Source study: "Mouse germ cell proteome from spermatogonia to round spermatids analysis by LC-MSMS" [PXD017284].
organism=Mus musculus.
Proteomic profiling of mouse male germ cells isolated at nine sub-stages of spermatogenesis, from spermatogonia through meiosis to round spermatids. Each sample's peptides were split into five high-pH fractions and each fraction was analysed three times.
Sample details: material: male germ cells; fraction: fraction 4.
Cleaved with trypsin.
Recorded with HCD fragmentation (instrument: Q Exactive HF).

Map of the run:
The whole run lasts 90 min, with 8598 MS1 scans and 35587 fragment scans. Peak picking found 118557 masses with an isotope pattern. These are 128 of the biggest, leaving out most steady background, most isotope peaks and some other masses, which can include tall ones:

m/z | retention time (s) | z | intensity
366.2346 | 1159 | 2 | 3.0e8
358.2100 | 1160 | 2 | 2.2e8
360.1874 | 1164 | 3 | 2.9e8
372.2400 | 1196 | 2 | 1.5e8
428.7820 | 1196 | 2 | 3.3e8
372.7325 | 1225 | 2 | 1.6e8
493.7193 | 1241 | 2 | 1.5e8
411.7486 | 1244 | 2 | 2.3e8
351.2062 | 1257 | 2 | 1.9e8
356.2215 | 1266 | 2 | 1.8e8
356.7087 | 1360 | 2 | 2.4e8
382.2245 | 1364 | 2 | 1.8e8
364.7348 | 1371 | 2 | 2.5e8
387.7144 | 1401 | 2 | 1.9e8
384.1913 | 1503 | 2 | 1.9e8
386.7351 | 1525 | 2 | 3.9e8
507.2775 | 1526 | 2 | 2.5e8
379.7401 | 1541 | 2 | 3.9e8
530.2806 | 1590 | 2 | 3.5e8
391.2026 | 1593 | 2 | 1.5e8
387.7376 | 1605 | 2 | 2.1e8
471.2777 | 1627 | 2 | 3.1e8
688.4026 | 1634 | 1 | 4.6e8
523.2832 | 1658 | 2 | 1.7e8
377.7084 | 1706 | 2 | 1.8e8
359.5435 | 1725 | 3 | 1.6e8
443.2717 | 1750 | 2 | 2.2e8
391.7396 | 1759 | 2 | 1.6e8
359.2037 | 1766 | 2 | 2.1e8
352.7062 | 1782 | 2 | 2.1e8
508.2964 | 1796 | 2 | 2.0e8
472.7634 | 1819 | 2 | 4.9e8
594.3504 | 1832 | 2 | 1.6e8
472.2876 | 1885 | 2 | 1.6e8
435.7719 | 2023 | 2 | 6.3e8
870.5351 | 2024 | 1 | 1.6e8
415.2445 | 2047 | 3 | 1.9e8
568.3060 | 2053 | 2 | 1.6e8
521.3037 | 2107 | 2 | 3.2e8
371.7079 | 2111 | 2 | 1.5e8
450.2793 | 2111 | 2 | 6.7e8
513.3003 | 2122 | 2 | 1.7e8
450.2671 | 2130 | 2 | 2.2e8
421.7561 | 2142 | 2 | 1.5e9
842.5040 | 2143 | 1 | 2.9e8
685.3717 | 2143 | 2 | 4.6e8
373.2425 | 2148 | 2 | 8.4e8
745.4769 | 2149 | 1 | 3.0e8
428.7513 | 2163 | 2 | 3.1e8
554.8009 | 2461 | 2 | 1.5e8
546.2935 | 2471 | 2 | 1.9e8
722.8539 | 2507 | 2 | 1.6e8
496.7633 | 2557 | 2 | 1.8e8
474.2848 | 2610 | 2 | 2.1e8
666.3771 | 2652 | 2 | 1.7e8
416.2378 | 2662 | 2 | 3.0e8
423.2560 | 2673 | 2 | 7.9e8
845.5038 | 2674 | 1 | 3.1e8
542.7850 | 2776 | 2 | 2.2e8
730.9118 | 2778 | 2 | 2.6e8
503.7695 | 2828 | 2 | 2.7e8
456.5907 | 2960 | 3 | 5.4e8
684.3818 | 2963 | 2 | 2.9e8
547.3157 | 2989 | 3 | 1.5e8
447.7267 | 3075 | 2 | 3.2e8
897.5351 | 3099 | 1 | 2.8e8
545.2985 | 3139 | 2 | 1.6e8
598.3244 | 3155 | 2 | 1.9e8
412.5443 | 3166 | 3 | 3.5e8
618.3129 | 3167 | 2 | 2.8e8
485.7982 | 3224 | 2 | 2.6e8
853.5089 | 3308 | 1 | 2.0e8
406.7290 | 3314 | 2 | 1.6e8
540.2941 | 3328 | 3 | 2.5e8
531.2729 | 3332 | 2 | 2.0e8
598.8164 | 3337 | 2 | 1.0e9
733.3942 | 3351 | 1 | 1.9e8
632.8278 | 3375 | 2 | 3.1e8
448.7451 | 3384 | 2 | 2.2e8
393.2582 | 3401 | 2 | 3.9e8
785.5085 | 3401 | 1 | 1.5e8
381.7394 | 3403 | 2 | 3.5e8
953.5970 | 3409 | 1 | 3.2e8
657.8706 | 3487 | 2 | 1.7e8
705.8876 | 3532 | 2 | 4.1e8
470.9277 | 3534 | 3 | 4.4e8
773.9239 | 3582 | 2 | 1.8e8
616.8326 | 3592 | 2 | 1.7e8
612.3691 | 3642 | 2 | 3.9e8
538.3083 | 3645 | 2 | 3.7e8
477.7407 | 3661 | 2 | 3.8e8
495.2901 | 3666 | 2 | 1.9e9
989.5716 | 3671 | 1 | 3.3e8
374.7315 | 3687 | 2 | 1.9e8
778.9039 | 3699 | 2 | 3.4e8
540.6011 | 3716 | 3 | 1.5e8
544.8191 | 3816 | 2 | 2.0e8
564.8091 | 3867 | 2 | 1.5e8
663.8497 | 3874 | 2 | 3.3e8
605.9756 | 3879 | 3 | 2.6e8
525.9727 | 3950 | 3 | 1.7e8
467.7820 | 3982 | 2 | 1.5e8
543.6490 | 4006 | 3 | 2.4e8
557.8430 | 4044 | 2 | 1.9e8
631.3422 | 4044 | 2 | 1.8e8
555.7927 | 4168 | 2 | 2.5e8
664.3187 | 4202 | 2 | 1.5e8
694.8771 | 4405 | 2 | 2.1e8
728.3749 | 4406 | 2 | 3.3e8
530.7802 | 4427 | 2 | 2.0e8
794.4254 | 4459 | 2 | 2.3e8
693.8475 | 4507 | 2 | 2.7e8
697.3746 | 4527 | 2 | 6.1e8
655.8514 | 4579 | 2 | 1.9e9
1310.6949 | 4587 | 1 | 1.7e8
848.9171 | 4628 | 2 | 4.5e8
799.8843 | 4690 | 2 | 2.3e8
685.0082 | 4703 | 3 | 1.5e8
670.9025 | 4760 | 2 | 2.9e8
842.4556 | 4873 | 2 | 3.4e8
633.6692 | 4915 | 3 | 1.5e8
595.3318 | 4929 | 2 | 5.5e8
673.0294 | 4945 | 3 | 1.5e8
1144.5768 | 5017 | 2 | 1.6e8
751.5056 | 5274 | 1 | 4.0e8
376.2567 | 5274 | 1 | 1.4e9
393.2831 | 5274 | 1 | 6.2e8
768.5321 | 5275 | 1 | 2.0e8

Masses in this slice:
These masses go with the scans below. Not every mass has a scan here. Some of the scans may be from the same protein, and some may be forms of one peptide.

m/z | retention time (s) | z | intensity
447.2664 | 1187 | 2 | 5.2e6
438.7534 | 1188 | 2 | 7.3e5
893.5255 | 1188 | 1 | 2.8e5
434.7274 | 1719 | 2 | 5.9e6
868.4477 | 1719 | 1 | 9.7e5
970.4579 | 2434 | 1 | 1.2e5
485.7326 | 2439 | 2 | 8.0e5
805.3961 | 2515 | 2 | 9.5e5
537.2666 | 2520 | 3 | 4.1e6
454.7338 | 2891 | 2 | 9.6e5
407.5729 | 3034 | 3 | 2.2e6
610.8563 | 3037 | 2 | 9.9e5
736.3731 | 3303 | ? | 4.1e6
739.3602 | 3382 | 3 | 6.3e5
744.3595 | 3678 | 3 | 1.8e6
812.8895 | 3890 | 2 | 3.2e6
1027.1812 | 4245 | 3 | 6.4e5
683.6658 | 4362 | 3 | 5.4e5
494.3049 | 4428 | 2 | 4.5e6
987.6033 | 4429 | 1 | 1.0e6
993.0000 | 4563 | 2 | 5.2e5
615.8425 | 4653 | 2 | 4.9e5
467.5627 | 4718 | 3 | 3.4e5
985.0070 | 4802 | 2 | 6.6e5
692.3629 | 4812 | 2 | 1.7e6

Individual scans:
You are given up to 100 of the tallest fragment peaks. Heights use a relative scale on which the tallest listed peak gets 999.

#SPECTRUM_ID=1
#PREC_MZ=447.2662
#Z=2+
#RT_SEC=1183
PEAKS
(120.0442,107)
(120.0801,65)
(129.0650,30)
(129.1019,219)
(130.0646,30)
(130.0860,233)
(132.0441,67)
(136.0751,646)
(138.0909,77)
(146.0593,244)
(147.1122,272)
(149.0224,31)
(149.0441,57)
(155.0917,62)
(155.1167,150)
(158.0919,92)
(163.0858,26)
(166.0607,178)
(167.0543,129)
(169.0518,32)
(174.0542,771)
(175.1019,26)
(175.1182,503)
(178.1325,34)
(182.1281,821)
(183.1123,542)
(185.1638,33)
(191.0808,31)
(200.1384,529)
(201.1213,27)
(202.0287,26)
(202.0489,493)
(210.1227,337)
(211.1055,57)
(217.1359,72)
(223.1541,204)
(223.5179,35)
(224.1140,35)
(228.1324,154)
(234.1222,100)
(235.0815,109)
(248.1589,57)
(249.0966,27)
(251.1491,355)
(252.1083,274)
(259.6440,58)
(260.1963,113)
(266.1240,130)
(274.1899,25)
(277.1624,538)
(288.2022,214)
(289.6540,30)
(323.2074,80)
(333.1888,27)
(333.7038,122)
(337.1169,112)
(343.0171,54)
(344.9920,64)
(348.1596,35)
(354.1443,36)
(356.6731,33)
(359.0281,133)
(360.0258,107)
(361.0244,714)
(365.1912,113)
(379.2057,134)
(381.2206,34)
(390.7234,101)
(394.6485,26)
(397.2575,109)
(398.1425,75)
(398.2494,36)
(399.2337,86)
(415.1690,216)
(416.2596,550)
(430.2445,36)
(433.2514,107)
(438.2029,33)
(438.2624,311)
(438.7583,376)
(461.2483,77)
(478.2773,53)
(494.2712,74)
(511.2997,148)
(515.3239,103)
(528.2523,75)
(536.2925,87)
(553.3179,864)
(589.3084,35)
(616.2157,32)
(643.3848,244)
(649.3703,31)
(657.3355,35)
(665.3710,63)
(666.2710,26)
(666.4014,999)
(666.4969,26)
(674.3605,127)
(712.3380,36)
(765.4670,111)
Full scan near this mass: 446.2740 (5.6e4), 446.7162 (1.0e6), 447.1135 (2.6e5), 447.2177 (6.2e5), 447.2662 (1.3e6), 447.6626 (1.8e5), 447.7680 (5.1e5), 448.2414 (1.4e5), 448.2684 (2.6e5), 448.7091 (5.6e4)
What it could be: {"QVLHQLR": "98%"}
Protein: Centromere/kinetochore protein zw10 homolog (Zw10, O54692) (or a close relative)
Peak labels:
- 666.40: y5
- 553.32: y4
- 416.26: y3
- 277.16: y4++
- 200.14: a2
- 175.12: y1
- 438.76: precursor-NH3++
- 210.12: b2-H2O
- 438.26: precursor-H2O++
- 288.20: y2
- 228.13: b2
- 379.21: internal-LHQ
- 333.70: y5++
- 765.47: y6
- 158.09: y1-NH3
- 536.29: y4-NH3
- 399.23: y3-NH3
- 323.21: b3-H2O
- 461.25: b4-NH3
- 211.11: b2-NH3
- 478.28: b4
- 398.25: y3-H2O
- 589.31: b5-NH3
- 649.37: y5-NH3

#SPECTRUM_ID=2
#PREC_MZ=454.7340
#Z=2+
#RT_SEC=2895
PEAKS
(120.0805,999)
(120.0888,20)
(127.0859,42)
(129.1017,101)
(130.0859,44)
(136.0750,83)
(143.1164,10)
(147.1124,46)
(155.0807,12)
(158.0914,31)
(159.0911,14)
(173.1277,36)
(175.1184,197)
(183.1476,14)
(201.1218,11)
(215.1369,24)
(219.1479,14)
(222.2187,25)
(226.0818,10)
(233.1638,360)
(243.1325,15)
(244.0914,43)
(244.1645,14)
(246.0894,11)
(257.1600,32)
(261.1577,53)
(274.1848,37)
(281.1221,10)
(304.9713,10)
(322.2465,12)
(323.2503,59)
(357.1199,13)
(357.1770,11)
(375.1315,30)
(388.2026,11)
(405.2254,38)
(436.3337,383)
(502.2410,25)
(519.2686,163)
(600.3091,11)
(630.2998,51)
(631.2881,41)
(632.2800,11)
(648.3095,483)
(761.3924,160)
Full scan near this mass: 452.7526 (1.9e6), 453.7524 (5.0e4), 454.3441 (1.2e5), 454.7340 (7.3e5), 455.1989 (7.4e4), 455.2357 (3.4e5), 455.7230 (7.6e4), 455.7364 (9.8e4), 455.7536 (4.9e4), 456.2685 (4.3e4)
What it could be: {"FLENMVR": "99%"}
Protein: G-protein coupled receptor-associated sorting protein 1 (Gprasp1, Q5U4C1)
Peak labels:
- 120.08: imm. F
- 648.31: y5
- 233.16: a2
- 175.12: y1
- 519.27: y4
- 761.39: y6
- 261.16: b2
- 630.30: y5-H2O
- 244.09: internal-EN
- 631.29: y5-NH3
- 405.23: y3
- 274.18: y2
- 257.16: y2-NH3
- 158.09: y1-NH3
- 375.13: internal-ENM
- 502.24: y4-NH3
- 215.14: internal-LE-CO
- 243.13: internal-LE
- 357.12: internal-ENM-H2O
- 388.20: y3-NH3
- 357.18: internal-LEN
- 246.09: internal-NM
- 226.08: internal-EN-H2O

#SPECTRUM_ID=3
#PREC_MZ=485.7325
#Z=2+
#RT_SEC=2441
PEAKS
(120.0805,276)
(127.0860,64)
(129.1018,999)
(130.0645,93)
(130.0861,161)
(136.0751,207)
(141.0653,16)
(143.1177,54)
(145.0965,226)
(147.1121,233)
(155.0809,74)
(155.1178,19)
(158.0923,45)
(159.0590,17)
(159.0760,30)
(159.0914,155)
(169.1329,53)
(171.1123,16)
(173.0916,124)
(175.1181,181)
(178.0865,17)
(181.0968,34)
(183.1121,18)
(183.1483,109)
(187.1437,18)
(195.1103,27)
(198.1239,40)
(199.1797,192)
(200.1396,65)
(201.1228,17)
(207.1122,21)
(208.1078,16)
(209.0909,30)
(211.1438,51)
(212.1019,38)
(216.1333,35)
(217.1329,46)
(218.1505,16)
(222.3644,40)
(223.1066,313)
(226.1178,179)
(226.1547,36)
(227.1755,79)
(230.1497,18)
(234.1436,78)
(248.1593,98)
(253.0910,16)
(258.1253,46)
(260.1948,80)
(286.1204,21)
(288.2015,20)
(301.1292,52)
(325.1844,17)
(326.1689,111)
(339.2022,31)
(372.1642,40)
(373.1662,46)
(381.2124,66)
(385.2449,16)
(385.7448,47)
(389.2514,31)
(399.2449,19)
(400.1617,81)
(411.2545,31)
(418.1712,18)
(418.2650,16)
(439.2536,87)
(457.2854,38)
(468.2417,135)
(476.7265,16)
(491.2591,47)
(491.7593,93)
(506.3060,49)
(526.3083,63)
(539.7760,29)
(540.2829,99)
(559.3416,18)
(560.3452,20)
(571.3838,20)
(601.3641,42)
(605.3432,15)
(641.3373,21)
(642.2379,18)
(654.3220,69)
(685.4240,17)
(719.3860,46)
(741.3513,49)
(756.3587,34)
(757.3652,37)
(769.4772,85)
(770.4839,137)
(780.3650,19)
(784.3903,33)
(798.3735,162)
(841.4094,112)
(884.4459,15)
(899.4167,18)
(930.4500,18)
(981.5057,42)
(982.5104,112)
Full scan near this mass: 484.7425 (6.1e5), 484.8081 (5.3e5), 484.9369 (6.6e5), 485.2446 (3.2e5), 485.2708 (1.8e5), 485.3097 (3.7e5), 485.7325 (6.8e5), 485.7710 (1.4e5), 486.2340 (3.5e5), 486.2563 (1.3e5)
What it could be: {"ATGSWSFSK": "99%"}
Protein: Bromo adjacent homology domain-containing 1 protein (Bahd1, Q497V6)
Peak labels:
- 129.10: y1-H2O
- 120.08: imm. F
- 147.11: y1
- 145.10: a2
- 798.37: y7
- 130.09: y1-NH3
- 159.09: imm. W
- 468.24: y4
- 173.09: b2
- 234.14: y2
- 155.08: b2-H2O
- 654.32: y5
- 381.21: y3
- 741.35: y6
- 212.10: b3-H2O
- 216.13: y2-H2O
- 780.37: y7-H2O
- 899.42: y8
- 418.17: internal-GSWS
- 476.73: precursor-H2O++
Probable second peptide in the scan: LLFPPKDDHTLR (3+, m/z 484.60): y1 175.12, b2 227.18, y2 288.20, y3 389.25, y4 526.31, y5 641.34, y6 756.36, y8 981.51

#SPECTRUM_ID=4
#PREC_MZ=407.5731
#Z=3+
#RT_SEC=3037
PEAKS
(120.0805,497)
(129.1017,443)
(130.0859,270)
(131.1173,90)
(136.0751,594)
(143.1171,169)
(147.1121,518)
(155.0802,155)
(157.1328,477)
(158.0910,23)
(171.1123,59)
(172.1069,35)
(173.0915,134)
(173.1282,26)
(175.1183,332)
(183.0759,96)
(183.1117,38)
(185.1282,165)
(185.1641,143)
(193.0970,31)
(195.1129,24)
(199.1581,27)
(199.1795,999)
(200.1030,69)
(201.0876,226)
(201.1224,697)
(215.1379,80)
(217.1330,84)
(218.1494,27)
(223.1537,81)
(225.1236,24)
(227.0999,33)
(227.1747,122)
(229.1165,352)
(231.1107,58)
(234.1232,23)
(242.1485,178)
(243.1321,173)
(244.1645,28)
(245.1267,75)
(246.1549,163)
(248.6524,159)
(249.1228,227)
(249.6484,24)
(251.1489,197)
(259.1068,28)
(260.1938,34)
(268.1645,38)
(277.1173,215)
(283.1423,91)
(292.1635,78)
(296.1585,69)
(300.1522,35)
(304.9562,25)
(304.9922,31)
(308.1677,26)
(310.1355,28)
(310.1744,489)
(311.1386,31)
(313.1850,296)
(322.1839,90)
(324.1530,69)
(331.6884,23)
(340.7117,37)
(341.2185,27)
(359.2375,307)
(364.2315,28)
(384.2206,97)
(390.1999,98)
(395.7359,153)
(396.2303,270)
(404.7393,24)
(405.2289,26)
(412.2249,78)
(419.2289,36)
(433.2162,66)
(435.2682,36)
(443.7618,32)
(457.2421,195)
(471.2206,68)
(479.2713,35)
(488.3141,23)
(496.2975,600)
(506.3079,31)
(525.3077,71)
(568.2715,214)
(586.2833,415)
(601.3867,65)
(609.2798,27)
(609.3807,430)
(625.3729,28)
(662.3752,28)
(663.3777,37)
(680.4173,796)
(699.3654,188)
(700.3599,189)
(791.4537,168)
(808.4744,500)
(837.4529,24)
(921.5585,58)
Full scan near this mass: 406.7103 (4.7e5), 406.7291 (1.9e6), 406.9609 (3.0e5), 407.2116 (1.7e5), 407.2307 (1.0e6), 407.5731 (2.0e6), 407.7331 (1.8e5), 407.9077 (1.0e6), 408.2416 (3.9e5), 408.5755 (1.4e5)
What it could be: {"VEALQAIHLAR": "99%"}
Protein: Peroxisome assembly protein 26 (Pex26, Q8BGI5)
Peak labels:
- 680.42: y6
- 201.12: a2
- 496.30: y4
- 808.47: y7
- 609.38: y5
- 229.12: b2
- 175.12: y1
- 359.24: y3
- 313.19: internal-ALQ
- 396.23: y7-NH3++
- 791.45: y7-NH3
- 246.15: y2
- 248.65: y4++
- 384.22: internal-ALQA
- 322.18: internal-AIH
- 921.56: y8
- 340.71: y6++
- 435.27: internal-AIHL
- 479.27: y4-NH3
- 300.15: b3
- 364.23: internal-IHL
- 404.74: y7++
- 158.09: y1-NH3

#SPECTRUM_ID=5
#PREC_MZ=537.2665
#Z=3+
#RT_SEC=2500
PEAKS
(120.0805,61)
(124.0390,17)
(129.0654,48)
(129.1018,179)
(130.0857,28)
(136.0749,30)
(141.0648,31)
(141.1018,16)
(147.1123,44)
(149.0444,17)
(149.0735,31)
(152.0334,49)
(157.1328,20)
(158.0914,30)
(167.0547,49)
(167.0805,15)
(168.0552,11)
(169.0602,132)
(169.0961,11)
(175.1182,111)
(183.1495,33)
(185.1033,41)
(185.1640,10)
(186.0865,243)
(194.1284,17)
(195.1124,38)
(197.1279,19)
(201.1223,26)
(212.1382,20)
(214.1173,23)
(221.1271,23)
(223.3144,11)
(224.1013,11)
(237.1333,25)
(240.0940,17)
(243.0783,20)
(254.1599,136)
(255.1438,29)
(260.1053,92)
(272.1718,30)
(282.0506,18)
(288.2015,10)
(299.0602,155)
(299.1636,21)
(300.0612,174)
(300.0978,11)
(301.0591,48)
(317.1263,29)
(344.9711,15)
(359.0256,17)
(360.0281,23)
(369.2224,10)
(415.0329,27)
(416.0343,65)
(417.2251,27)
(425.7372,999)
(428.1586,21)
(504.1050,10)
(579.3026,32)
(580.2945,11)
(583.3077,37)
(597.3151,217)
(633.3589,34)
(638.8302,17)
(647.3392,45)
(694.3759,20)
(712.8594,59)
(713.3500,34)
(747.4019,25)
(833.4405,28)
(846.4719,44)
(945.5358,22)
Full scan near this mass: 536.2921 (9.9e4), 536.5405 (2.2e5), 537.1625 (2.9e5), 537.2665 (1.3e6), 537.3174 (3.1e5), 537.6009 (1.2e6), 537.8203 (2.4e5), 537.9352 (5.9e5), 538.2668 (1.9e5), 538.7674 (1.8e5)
What it could be: {"GQMQISDPRPPMPR": "99%"}
Protein: Cleavage stimulation factor subunit 2 tau variant (Cstf2t, Q8C7E9)
Peak labels:
- 425.74: y7++
- 186.09: b2
- 597.32: y5
- 254.16: y2-H2O
- 169.06: b2-NH3
- 175.12: y1
- 260.11: internal-QM
- 712.86: y12++
- 647.34: y11++
- 195.11: internal-PP
- 583.31: y10++
- 579.30: internal-PRPPM
- 158.09: a2
- 272.17: y2
- 255.14: y2-NH3
- 317.13: b3
- 833.44: y7-NH3
- 417.23: y7-NH3++
- 201.12: internal-IS
- 299.16: y5++
- 428.16: b4-NH3
- 638.83: y11-NH3++
- 300.10: b3-NH3
- 580.29: y5-NH3

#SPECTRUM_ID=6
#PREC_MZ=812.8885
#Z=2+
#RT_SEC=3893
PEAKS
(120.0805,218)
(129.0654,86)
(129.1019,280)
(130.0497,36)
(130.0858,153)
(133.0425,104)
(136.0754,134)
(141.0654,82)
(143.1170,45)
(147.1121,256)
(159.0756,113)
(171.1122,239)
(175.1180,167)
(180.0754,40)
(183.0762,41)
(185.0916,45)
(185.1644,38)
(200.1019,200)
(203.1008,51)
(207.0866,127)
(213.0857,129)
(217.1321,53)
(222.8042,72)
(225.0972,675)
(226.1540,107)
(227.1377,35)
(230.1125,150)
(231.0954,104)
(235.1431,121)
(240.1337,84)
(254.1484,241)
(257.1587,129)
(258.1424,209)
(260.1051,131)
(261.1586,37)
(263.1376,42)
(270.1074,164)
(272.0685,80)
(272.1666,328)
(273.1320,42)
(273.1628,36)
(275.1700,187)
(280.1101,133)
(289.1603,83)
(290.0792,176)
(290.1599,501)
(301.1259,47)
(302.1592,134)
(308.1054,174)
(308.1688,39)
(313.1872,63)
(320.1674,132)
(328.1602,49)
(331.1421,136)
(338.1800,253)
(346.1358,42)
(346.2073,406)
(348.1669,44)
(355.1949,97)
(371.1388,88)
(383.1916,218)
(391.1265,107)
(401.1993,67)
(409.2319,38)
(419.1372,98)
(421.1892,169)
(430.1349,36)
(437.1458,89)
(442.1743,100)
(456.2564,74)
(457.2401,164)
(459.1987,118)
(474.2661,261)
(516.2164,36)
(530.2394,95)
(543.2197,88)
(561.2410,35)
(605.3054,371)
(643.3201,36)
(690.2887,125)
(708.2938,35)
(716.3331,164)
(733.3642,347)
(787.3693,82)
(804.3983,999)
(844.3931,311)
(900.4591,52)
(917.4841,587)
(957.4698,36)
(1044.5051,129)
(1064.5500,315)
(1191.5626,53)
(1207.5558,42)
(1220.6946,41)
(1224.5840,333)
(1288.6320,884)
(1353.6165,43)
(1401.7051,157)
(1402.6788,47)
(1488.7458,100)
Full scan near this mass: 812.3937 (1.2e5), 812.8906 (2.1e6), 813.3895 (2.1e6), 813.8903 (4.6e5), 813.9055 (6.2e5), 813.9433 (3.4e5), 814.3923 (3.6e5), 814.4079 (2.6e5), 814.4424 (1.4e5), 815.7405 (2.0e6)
What it could be: {"LGTEC(cam)FLAQMQAQK": "99%"}
Protein: Centromere/kinetochore protein zw10 homolog (Zw10, O54692)
Peak labels:
- 804.40: y7
- 917.48: y8
- 346.21: y3
- 605.31: y5
- 733.36: y6
- 1224.58: y10
- 1064.55: y9
- 129.10: y1-H2O
- 474.27: y4
- 147.11: y1
- 254.15: b3-H2O
- 171.11: b2
- 120.08: imm. F
- 383.19: b4-H2O
- 258.14: y2-NH3
- 200.10: internal-AQ
- 275.17: y2
- 290.08: internal-EC(cam)
- 308.11: internal-C(cam)F
- 421.19: internal-C(cam)FL
- 457.24: y4-NH3
- 716.33: y6-NH3
- 130.09: y1-NH3
- 331.14: internal-AQM
- 280.11: internal-C(cam)F-CO
- 260.11: internal-QM
- 257.16: y2-H2O
- 213.09: internal-TE-H2O
- 690.29: b6-H2O
- 459.20: internal-AQMQ
- 159.08: internal-GT
- 391.13: internal-TEC(cam)
- 231.10: internal-TE
- 133.04: imm. C(cam)
- 419.14: internal-EC(cam)F-H2O
- 437.15: internal-EC(cam)F
- 543.22: b5-H2O
- 787.37: y7-NH3
- 141.07: internal-GT-H2O
- 272.07: internal-EC(cam)-H2O
- 456.26: y4-H2O
- 401.20: b4
- 313.19: internal-LAQ
- 900.46: y8-NH3
- 203.10: internal-TE-CO
- 328.16: internal-QAQ
- 143.12: a2
- 1353.62: y11
- 1207.56: y10-NH3
- 261.16: internal-FL
- 708.29: b6

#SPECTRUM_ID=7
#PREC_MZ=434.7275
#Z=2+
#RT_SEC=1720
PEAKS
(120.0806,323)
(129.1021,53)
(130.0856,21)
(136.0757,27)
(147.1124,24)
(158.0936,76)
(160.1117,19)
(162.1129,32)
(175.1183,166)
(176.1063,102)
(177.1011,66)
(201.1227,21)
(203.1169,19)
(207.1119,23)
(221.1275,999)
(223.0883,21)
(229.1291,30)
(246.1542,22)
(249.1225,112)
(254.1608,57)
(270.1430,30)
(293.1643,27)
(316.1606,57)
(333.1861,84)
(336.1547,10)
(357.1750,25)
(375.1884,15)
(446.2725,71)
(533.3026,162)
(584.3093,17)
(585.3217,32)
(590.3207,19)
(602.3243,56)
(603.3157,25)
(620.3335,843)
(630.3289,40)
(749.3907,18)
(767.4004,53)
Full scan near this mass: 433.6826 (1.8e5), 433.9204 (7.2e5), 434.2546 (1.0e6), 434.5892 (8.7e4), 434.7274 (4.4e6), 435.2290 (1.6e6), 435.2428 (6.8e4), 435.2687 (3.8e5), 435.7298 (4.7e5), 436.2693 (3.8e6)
What it could be: {"TFSSLSAR": "99%"}
Protein: Cilia- and flagella-associated protein 300 (Cfap300, Q8CC70)
Peak labels:
- 221.13: a2
- 620.33: y6
- 120.08: imm. F
- 175.12: y1
- 533.30: y5
- 249.12: b2
- 333.19: y3
- 158.09: y1-NH3
- 446.27: y4
- 316.16: y3-NH3
- 602.32: y6-H2O
- 767.40: y7
- 229.13: y2-NH3
- 246.15: y2
- 201.12: internal-SL
- 749.39: y7-H2O
- 375.19: internal-SSLS
- 336.15: b3

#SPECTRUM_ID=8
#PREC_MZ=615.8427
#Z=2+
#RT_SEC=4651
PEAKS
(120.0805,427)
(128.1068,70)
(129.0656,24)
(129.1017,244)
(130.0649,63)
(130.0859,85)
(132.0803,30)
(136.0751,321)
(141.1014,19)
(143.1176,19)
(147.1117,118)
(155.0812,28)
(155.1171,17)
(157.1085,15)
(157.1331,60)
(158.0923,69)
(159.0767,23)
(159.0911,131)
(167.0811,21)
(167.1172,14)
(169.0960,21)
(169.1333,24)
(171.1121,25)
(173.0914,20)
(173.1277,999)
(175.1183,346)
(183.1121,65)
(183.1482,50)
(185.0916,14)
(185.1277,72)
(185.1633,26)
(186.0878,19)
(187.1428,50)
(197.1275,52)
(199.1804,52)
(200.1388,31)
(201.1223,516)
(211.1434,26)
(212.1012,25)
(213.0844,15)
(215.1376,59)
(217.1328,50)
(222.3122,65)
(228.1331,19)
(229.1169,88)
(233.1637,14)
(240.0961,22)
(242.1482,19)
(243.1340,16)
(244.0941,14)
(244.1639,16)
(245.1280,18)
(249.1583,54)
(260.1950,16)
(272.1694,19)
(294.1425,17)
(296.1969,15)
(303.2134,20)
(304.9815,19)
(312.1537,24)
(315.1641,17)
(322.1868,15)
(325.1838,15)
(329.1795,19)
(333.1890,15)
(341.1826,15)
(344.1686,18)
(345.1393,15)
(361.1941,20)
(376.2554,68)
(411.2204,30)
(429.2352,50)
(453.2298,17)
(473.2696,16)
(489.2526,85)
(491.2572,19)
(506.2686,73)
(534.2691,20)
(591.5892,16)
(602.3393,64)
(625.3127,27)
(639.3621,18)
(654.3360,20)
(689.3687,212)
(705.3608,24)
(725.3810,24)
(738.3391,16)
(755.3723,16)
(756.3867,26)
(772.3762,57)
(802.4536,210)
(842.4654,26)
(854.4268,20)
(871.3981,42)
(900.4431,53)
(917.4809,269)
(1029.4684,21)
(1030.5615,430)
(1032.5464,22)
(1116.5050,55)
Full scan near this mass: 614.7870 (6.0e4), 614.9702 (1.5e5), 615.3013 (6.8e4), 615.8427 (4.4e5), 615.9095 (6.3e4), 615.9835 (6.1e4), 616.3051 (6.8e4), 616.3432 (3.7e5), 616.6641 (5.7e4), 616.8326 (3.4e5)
What it could be: {"TVLDLSLQWR": "99%"}
Protein: Tether containing UBX domain for GLUT4 (Aspscr1, Q8VBT9)
Peak labels:
- 173.13: a2
- 201.12: b2
- 1030.56: y8
- 175.12: y1
- 917.48: y7
- 689.37: y5
- 802.45: y6
- 159.09: imm. W
- 229.12: internal-LD
- 489.25: y3
- 158.09: y1-NH3
- 183.11: b2-H2O
- 602.34: y4
- 429.24: b4
- 411.22: b4-H2O
- 361.19: y2
- 329.18: internal-SLQ
- 242.15: internal-LQ
- 344.17: y2-NH3
- 296.20: b3-H2O
- 157.11: y1-H2O

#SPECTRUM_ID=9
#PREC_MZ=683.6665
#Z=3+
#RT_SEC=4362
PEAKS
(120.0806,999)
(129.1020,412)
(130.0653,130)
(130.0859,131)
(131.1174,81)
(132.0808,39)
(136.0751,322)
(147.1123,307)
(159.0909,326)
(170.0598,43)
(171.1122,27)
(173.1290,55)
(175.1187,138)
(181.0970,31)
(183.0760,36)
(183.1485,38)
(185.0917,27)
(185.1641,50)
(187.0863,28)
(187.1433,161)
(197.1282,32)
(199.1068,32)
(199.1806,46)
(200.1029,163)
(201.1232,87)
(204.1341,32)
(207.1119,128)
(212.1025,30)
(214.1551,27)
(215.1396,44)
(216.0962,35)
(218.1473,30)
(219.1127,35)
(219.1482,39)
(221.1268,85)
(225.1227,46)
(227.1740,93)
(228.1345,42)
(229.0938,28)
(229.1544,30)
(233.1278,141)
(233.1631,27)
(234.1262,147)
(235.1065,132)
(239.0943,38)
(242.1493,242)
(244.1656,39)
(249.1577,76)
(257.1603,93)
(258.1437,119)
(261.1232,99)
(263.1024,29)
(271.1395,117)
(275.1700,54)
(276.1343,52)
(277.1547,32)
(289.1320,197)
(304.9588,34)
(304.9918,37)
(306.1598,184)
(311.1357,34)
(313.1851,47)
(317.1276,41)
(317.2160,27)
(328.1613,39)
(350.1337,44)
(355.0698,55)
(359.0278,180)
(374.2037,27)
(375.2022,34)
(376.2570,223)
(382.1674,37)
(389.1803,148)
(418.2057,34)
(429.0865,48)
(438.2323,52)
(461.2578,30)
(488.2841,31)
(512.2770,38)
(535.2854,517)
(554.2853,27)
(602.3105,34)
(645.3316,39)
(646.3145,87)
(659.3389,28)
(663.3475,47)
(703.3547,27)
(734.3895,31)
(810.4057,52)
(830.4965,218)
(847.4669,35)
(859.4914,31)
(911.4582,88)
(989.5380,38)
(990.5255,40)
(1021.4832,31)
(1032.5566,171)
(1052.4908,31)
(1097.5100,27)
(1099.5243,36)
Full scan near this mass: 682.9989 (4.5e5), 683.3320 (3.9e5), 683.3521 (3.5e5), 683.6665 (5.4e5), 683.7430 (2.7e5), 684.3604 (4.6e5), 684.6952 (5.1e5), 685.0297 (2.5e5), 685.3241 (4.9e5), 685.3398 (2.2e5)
What it could be: {"IQAQAFSFDQTFQPYQK isolated at M+2": "99%"}
Protein: Cilia- and flagella-associated protein 300 (Cfap300, Q8CC70)
Peak labels:
- 120.08: imm. F
- 535.29: y4
- 129.10: y1-H2O
- 136.08: imm. Y
- 147.11: y1
- 242.15: b2
- 389.18: internal-QPY
- 130.09: y1-NH3
- 258.14: y2-NH3
- 271.14: internal-AQA
- 257.16: y2-H2O
- 911.46: y7
- 646.31: y5-NH3
- 275.17: y2
- 810.41: y6
- 438.23: y3
- 663.35: y5
- 313.19: b3
- 225.12: b2-NH3
- 350.13: internal-SFD
- 328.16: internal-QAQ
- 512.28: b5
- 418.21: internal-AQAF
- 214.16: a2

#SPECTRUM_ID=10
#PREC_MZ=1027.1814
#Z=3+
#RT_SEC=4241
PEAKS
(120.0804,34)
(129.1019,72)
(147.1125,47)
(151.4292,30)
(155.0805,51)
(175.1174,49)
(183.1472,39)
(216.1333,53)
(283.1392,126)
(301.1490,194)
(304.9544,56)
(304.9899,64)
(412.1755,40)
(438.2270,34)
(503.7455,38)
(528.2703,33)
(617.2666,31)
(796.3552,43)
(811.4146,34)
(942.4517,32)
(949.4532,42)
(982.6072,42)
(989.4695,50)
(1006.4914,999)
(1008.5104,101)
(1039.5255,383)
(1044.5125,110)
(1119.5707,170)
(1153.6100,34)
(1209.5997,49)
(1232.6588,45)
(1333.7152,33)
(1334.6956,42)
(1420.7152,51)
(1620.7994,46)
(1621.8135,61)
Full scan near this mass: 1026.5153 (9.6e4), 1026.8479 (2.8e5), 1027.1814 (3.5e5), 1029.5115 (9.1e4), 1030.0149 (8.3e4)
What it could be: {"SKAPGSPVSSLSADQASSSTLLPLNSGEFSR isolated at M+2": "90%"}
Protein: Tether containing UBX domain for GLUT4 (Aspscr1, Q8VBT9)
Peak labels:
- 1006.49: y9
- 1119.57: y10
- 216.13: b2
- 1420.72: y13
- 155.08: internal-PG
- 989.47: y9-NH3
- 175.12: y1
- 1232.66: y11
- 796.36: y7
- 503.75: y9++
- 811.41: b9
- 120.08: imm. F
- 528.27: b6
- 1333.72: y12

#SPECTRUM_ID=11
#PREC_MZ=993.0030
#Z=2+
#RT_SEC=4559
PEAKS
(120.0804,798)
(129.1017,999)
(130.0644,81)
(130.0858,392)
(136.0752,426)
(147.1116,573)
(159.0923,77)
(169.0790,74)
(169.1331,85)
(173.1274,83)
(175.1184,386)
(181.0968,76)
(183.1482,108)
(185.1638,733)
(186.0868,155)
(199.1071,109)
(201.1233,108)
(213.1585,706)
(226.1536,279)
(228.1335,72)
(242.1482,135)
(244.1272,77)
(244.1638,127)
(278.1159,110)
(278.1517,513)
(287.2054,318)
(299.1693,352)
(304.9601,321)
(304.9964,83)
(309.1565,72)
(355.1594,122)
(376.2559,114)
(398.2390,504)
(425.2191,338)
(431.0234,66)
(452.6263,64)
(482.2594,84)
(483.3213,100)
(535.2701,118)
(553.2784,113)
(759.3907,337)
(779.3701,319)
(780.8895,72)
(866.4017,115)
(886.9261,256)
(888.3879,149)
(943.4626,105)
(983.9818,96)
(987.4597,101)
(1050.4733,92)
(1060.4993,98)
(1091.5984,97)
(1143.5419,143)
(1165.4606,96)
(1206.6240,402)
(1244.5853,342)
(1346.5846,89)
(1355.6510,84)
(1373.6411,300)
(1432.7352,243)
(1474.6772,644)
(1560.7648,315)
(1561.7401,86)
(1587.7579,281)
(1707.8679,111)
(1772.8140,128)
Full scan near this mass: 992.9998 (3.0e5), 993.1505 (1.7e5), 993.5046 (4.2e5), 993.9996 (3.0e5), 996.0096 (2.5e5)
What it could be: not identified

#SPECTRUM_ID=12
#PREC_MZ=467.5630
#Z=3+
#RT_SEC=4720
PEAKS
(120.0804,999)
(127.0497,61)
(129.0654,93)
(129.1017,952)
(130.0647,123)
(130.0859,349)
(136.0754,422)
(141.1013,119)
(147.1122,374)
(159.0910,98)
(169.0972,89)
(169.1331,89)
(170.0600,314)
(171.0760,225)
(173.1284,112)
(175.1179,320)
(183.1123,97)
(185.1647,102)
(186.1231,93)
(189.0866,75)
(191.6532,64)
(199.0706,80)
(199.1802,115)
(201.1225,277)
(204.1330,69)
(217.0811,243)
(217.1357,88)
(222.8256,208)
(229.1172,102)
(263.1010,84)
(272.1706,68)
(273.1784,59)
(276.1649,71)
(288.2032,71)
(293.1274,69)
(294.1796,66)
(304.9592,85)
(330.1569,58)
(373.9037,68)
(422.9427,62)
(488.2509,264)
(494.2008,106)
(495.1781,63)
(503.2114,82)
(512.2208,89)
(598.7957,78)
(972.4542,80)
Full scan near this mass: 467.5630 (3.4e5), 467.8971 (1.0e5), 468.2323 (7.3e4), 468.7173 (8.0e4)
What it could be: unassigned

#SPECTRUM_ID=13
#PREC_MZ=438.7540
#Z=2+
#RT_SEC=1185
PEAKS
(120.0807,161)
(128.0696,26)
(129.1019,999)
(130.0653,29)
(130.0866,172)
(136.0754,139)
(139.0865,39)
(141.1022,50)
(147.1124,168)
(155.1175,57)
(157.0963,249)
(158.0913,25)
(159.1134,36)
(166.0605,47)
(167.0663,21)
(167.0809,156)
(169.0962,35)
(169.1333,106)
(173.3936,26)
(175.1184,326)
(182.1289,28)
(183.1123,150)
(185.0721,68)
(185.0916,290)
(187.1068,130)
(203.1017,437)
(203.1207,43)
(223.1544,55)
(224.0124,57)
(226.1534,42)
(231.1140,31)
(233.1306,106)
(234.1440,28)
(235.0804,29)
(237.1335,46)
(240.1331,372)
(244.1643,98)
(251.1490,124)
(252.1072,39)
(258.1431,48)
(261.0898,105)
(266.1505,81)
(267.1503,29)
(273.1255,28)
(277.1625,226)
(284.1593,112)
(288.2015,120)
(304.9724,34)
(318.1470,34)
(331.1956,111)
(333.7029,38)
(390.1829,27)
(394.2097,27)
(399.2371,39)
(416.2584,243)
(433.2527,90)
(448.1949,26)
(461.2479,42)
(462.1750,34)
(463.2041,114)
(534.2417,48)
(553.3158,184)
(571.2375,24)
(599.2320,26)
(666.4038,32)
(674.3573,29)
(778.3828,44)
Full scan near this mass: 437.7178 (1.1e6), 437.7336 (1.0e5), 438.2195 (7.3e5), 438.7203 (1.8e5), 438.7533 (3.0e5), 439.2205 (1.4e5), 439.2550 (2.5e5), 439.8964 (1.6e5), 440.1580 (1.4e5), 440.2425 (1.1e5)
Compared with scan 1, this peptide measures about 17.02 Da lighter. Shared peaks include scan 1's y1, y2, y3, y4, y4++, y5 and y5++. Shifted by that mass: scan 1's b4 to 461.25.
What it could be: {"(pyro)-QVLHQLR": "95%"}
Protein: Centromere/kinetochore protein zw10 homolog (Zw10, O54692) (or a close relative)
Peak labels:
- 175.12: y1
- 416.26: y3
- 277.16: y4++
- 553.32: y4
- 183.11: a2
- 288.20: y2
- 433.25: a4
- 461.25: b4
- 399.24: y3-NH3
- 333.70: y5++
- 666.40: y5
- 158.09: y1-NH3

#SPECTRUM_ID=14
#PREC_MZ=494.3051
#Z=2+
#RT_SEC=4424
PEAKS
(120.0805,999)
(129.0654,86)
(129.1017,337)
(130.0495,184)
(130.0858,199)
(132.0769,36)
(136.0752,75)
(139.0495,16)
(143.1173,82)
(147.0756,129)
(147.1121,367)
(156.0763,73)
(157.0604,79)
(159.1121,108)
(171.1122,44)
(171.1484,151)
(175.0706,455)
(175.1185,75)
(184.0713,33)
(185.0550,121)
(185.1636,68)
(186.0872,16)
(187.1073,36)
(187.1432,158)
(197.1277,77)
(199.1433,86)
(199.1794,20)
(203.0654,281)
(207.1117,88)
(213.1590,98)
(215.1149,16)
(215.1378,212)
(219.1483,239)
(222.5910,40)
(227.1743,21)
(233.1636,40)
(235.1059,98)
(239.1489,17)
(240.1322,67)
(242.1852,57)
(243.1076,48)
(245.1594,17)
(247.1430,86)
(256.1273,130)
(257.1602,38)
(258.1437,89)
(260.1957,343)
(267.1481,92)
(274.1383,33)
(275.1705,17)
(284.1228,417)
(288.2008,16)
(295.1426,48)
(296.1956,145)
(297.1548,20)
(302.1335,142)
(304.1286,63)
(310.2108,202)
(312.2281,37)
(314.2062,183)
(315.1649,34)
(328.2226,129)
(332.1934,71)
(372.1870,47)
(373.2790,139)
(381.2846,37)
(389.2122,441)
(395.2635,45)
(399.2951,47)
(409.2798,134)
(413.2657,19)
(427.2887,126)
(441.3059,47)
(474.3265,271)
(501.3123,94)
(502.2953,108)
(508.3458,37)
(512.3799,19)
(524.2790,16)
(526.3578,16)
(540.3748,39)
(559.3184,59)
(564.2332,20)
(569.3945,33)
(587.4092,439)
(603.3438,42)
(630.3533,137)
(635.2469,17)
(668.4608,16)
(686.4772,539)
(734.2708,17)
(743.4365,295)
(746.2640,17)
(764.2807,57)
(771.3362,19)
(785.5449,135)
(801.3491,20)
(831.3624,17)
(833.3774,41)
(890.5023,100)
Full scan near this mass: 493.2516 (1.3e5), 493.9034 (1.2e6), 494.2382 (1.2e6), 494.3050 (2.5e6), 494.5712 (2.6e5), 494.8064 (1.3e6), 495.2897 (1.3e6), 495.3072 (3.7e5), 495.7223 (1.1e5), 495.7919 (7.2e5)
What it could be: {"DSVVLTLLK": "99%"}
Protein: Centromere/kinetochore protein zw10 homolog (Zw10, O54692)
Peak labels:
- 686.48: y6
- 175.07: a2
- 587.41: y5
- 284.12: b3-H2O
- 147.11: y1
- 260.20: y2
- 129.10: y1-H2O
- 203.07: b2
- 474.33: y4
- 310.21: internal-LTL-H2O
- 130.09: y1-NH3
- 314.21: internal-VLT
- 296.20: internal-VLT-H2O
- 302.13: b3
- 373.28: y3
- 785.54: y7
- 328.22: internal-LTL
- 427.29: internal-VLTL
- 185.06: b2-H2O
- 242.19: y2-H2O
- 441.31: internal-LTLL
- 312.23: internal-VVL
- 274.14: a3
- 569.39: y5-H2O
- 668.46: y6-H2O

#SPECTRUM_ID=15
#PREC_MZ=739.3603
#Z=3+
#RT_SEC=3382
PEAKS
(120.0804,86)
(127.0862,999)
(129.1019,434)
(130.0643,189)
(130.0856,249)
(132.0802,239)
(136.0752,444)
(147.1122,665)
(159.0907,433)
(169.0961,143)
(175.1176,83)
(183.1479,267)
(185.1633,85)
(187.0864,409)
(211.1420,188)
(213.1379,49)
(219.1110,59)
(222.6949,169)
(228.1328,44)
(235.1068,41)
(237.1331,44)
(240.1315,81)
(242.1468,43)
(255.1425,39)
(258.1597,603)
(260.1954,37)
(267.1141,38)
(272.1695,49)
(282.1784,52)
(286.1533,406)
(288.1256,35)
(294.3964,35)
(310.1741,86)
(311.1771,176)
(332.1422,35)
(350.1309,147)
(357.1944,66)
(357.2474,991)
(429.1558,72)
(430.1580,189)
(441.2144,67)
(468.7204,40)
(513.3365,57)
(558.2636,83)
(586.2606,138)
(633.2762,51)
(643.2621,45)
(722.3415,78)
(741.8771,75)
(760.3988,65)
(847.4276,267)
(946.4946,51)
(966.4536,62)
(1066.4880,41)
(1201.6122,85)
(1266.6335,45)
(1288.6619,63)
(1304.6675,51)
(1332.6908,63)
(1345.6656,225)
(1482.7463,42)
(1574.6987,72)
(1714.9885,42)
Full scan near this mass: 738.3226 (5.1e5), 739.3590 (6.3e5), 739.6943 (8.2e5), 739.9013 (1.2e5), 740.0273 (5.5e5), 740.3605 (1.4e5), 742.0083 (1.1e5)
What it could be: {"VWAYDVHGSGPTVSSC(cam)GVPIK": "99%"}
Protein: Adenine nucleotide translocase lysine N-methyltransferase (Antkmt, Q501J2)
Peak labels:
- 357.25: y3
- 147.11: y1
- 258.16: a2
- 136.08: imm. Y
- 129.10: y1-H2O
- 159.09: imm. W
- 286.15: b2
- 847.43: y8
- 183.15: internal-PI-CO
- 130.09: y1-NH3
- 1345.67: y14
- 211.14: internal-PI
- 350.13: internal-AYD
- 1201.61: y12
- 741.88: y15++
- 357.19: b3
- 760.40: y7
- 1288.66: y13
- 513.34: y5
- 946.49: y9
- 237.13: internal-VH
- 1482.75: y15
- 235.11: internal-AY
- 260.20: y2

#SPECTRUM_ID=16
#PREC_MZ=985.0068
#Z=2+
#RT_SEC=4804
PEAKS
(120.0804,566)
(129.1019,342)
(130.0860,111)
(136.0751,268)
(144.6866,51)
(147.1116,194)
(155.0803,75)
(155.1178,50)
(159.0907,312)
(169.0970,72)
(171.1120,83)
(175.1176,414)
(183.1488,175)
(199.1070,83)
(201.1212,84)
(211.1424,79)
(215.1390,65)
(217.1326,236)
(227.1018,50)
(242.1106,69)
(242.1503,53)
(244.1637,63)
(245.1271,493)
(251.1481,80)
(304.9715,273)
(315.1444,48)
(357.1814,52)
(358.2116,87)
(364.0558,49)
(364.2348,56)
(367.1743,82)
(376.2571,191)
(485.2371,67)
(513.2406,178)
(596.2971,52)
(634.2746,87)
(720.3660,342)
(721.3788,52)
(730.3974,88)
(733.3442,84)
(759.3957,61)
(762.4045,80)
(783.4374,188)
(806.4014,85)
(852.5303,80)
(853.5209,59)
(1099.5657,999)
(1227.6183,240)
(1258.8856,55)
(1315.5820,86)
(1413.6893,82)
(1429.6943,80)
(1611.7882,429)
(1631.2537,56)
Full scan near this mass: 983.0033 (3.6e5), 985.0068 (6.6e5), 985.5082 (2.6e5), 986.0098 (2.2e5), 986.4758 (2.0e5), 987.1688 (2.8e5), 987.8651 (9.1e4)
What it could be: {"FPLPTWQPVAVVGEGTDR": "90%"}
Protein: Adenine nucleotide translocase lysine N-methyltransferase (Antkmt, Q501J2)
Peak labels:
- 1099.57: y11
- 120.08: imm. F
- 245.13: b2
- 1611.79: y15
- 175.12: y1
- 159.09: imm. W
- 1227.62: y12
- 217.13: a2
- 513.24: internal-PTWQ
- 183.15: internal-PL-CO
- 634.27: y6
- 358.21: b3
- 806.40: y15++
- 733.34: y7
- 171.11: internal-VA
- 199.11: internal-PT
- 1413.69: y13
- 211.14: internal-PL
- 315.14: internal-WQ

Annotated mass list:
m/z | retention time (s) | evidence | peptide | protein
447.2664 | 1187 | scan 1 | QVLHQLR | Zw10 (or a close relative)
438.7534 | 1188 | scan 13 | (pyro)-QVLHQLR | Zw10 (or a close relative)
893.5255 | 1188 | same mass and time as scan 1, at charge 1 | QVLHQLR | Zw10 (or a close relative)
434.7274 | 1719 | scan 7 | TFSSLSAR | Cfap300
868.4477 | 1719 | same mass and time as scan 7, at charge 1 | TFSSLSAR | Cfap300
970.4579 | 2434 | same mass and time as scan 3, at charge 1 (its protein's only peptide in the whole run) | ATGSWSFSK | Bahd1 (rests on one peptide)
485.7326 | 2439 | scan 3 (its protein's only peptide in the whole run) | ATGSWSFSK | Bahd1 (rests on one peptide)
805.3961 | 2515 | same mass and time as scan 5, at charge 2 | GQMQISDPRPPMPR | Cstf2t
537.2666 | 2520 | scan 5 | GQMQISDPRPPMPR | Cstf2t
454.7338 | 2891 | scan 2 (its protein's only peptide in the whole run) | FLENMVR | Gprasp1 (rests on one peptide)
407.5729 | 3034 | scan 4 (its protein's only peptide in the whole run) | VEALQAIHLAR | Pex26 (rests on one peptide)
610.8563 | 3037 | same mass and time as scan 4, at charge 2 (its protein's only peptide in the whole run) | VEALQAIHLAR | Pex26 (rests on one peptide)
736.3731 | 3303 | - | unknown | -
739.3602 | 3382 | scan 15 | VWAYDVHGSGPTVSSC(cam)GVPIK | Antkmt
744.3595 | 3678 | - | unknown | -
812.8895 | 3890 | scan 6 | LGTEC(cam)FLAQMQAQK | Zw10
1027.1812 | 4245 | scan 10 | SKAPGSPVSSLSADQASSSTLLPLNSGEFSR isolated at M+2 | Aspscr1
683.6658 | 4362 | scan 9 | IQAQAFSFDQTFQPYQK isolated at M+2 | Cfap300
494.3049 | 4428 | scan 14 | DSVVLTLLK | Zw10
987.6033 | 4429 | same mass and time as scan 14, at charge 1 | DSVVLTLLK | Zw10
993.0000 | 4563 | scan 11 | unknown | -
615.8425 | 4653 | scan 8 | TVLDLSLQWR | Aspscr1
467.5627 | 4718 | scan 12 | unknown | -
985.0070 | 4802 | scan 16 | FPLPTWQPVAVVGEGTDR | Antkmt
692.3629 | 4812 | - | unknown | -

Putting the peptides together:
- Scans 1, 6, 13 and 14: 3 peptides of Centromere/kinetochore protein zw10 homolog (Zw10, O54692). These scans cover residues 102-110, 584-597 and 628-634 of its 779 residues. 1 of the peptides could also come from a close relative.
- Scans 7 and 9: 2 peptides of Cilia- and flagella-associated protein 300 (Cfap300, Q8CC70). These scans cover residues 21-28 and 43-59 of its 267 residues.
- Scans 8 and 10: 2 peptides of Tether containing UBX domain for GLUT4 (Aspscr1, Q8VBT9). These scans cover residues 57-66 and 188-218 of its 550 residues.
- Scans 15 and 16: 2 peptides of Adenine nucleotide translocase lysine N-methyltransferase (Antkmt, Q501J2). These scans cover residues 176-214 of its 229 residues.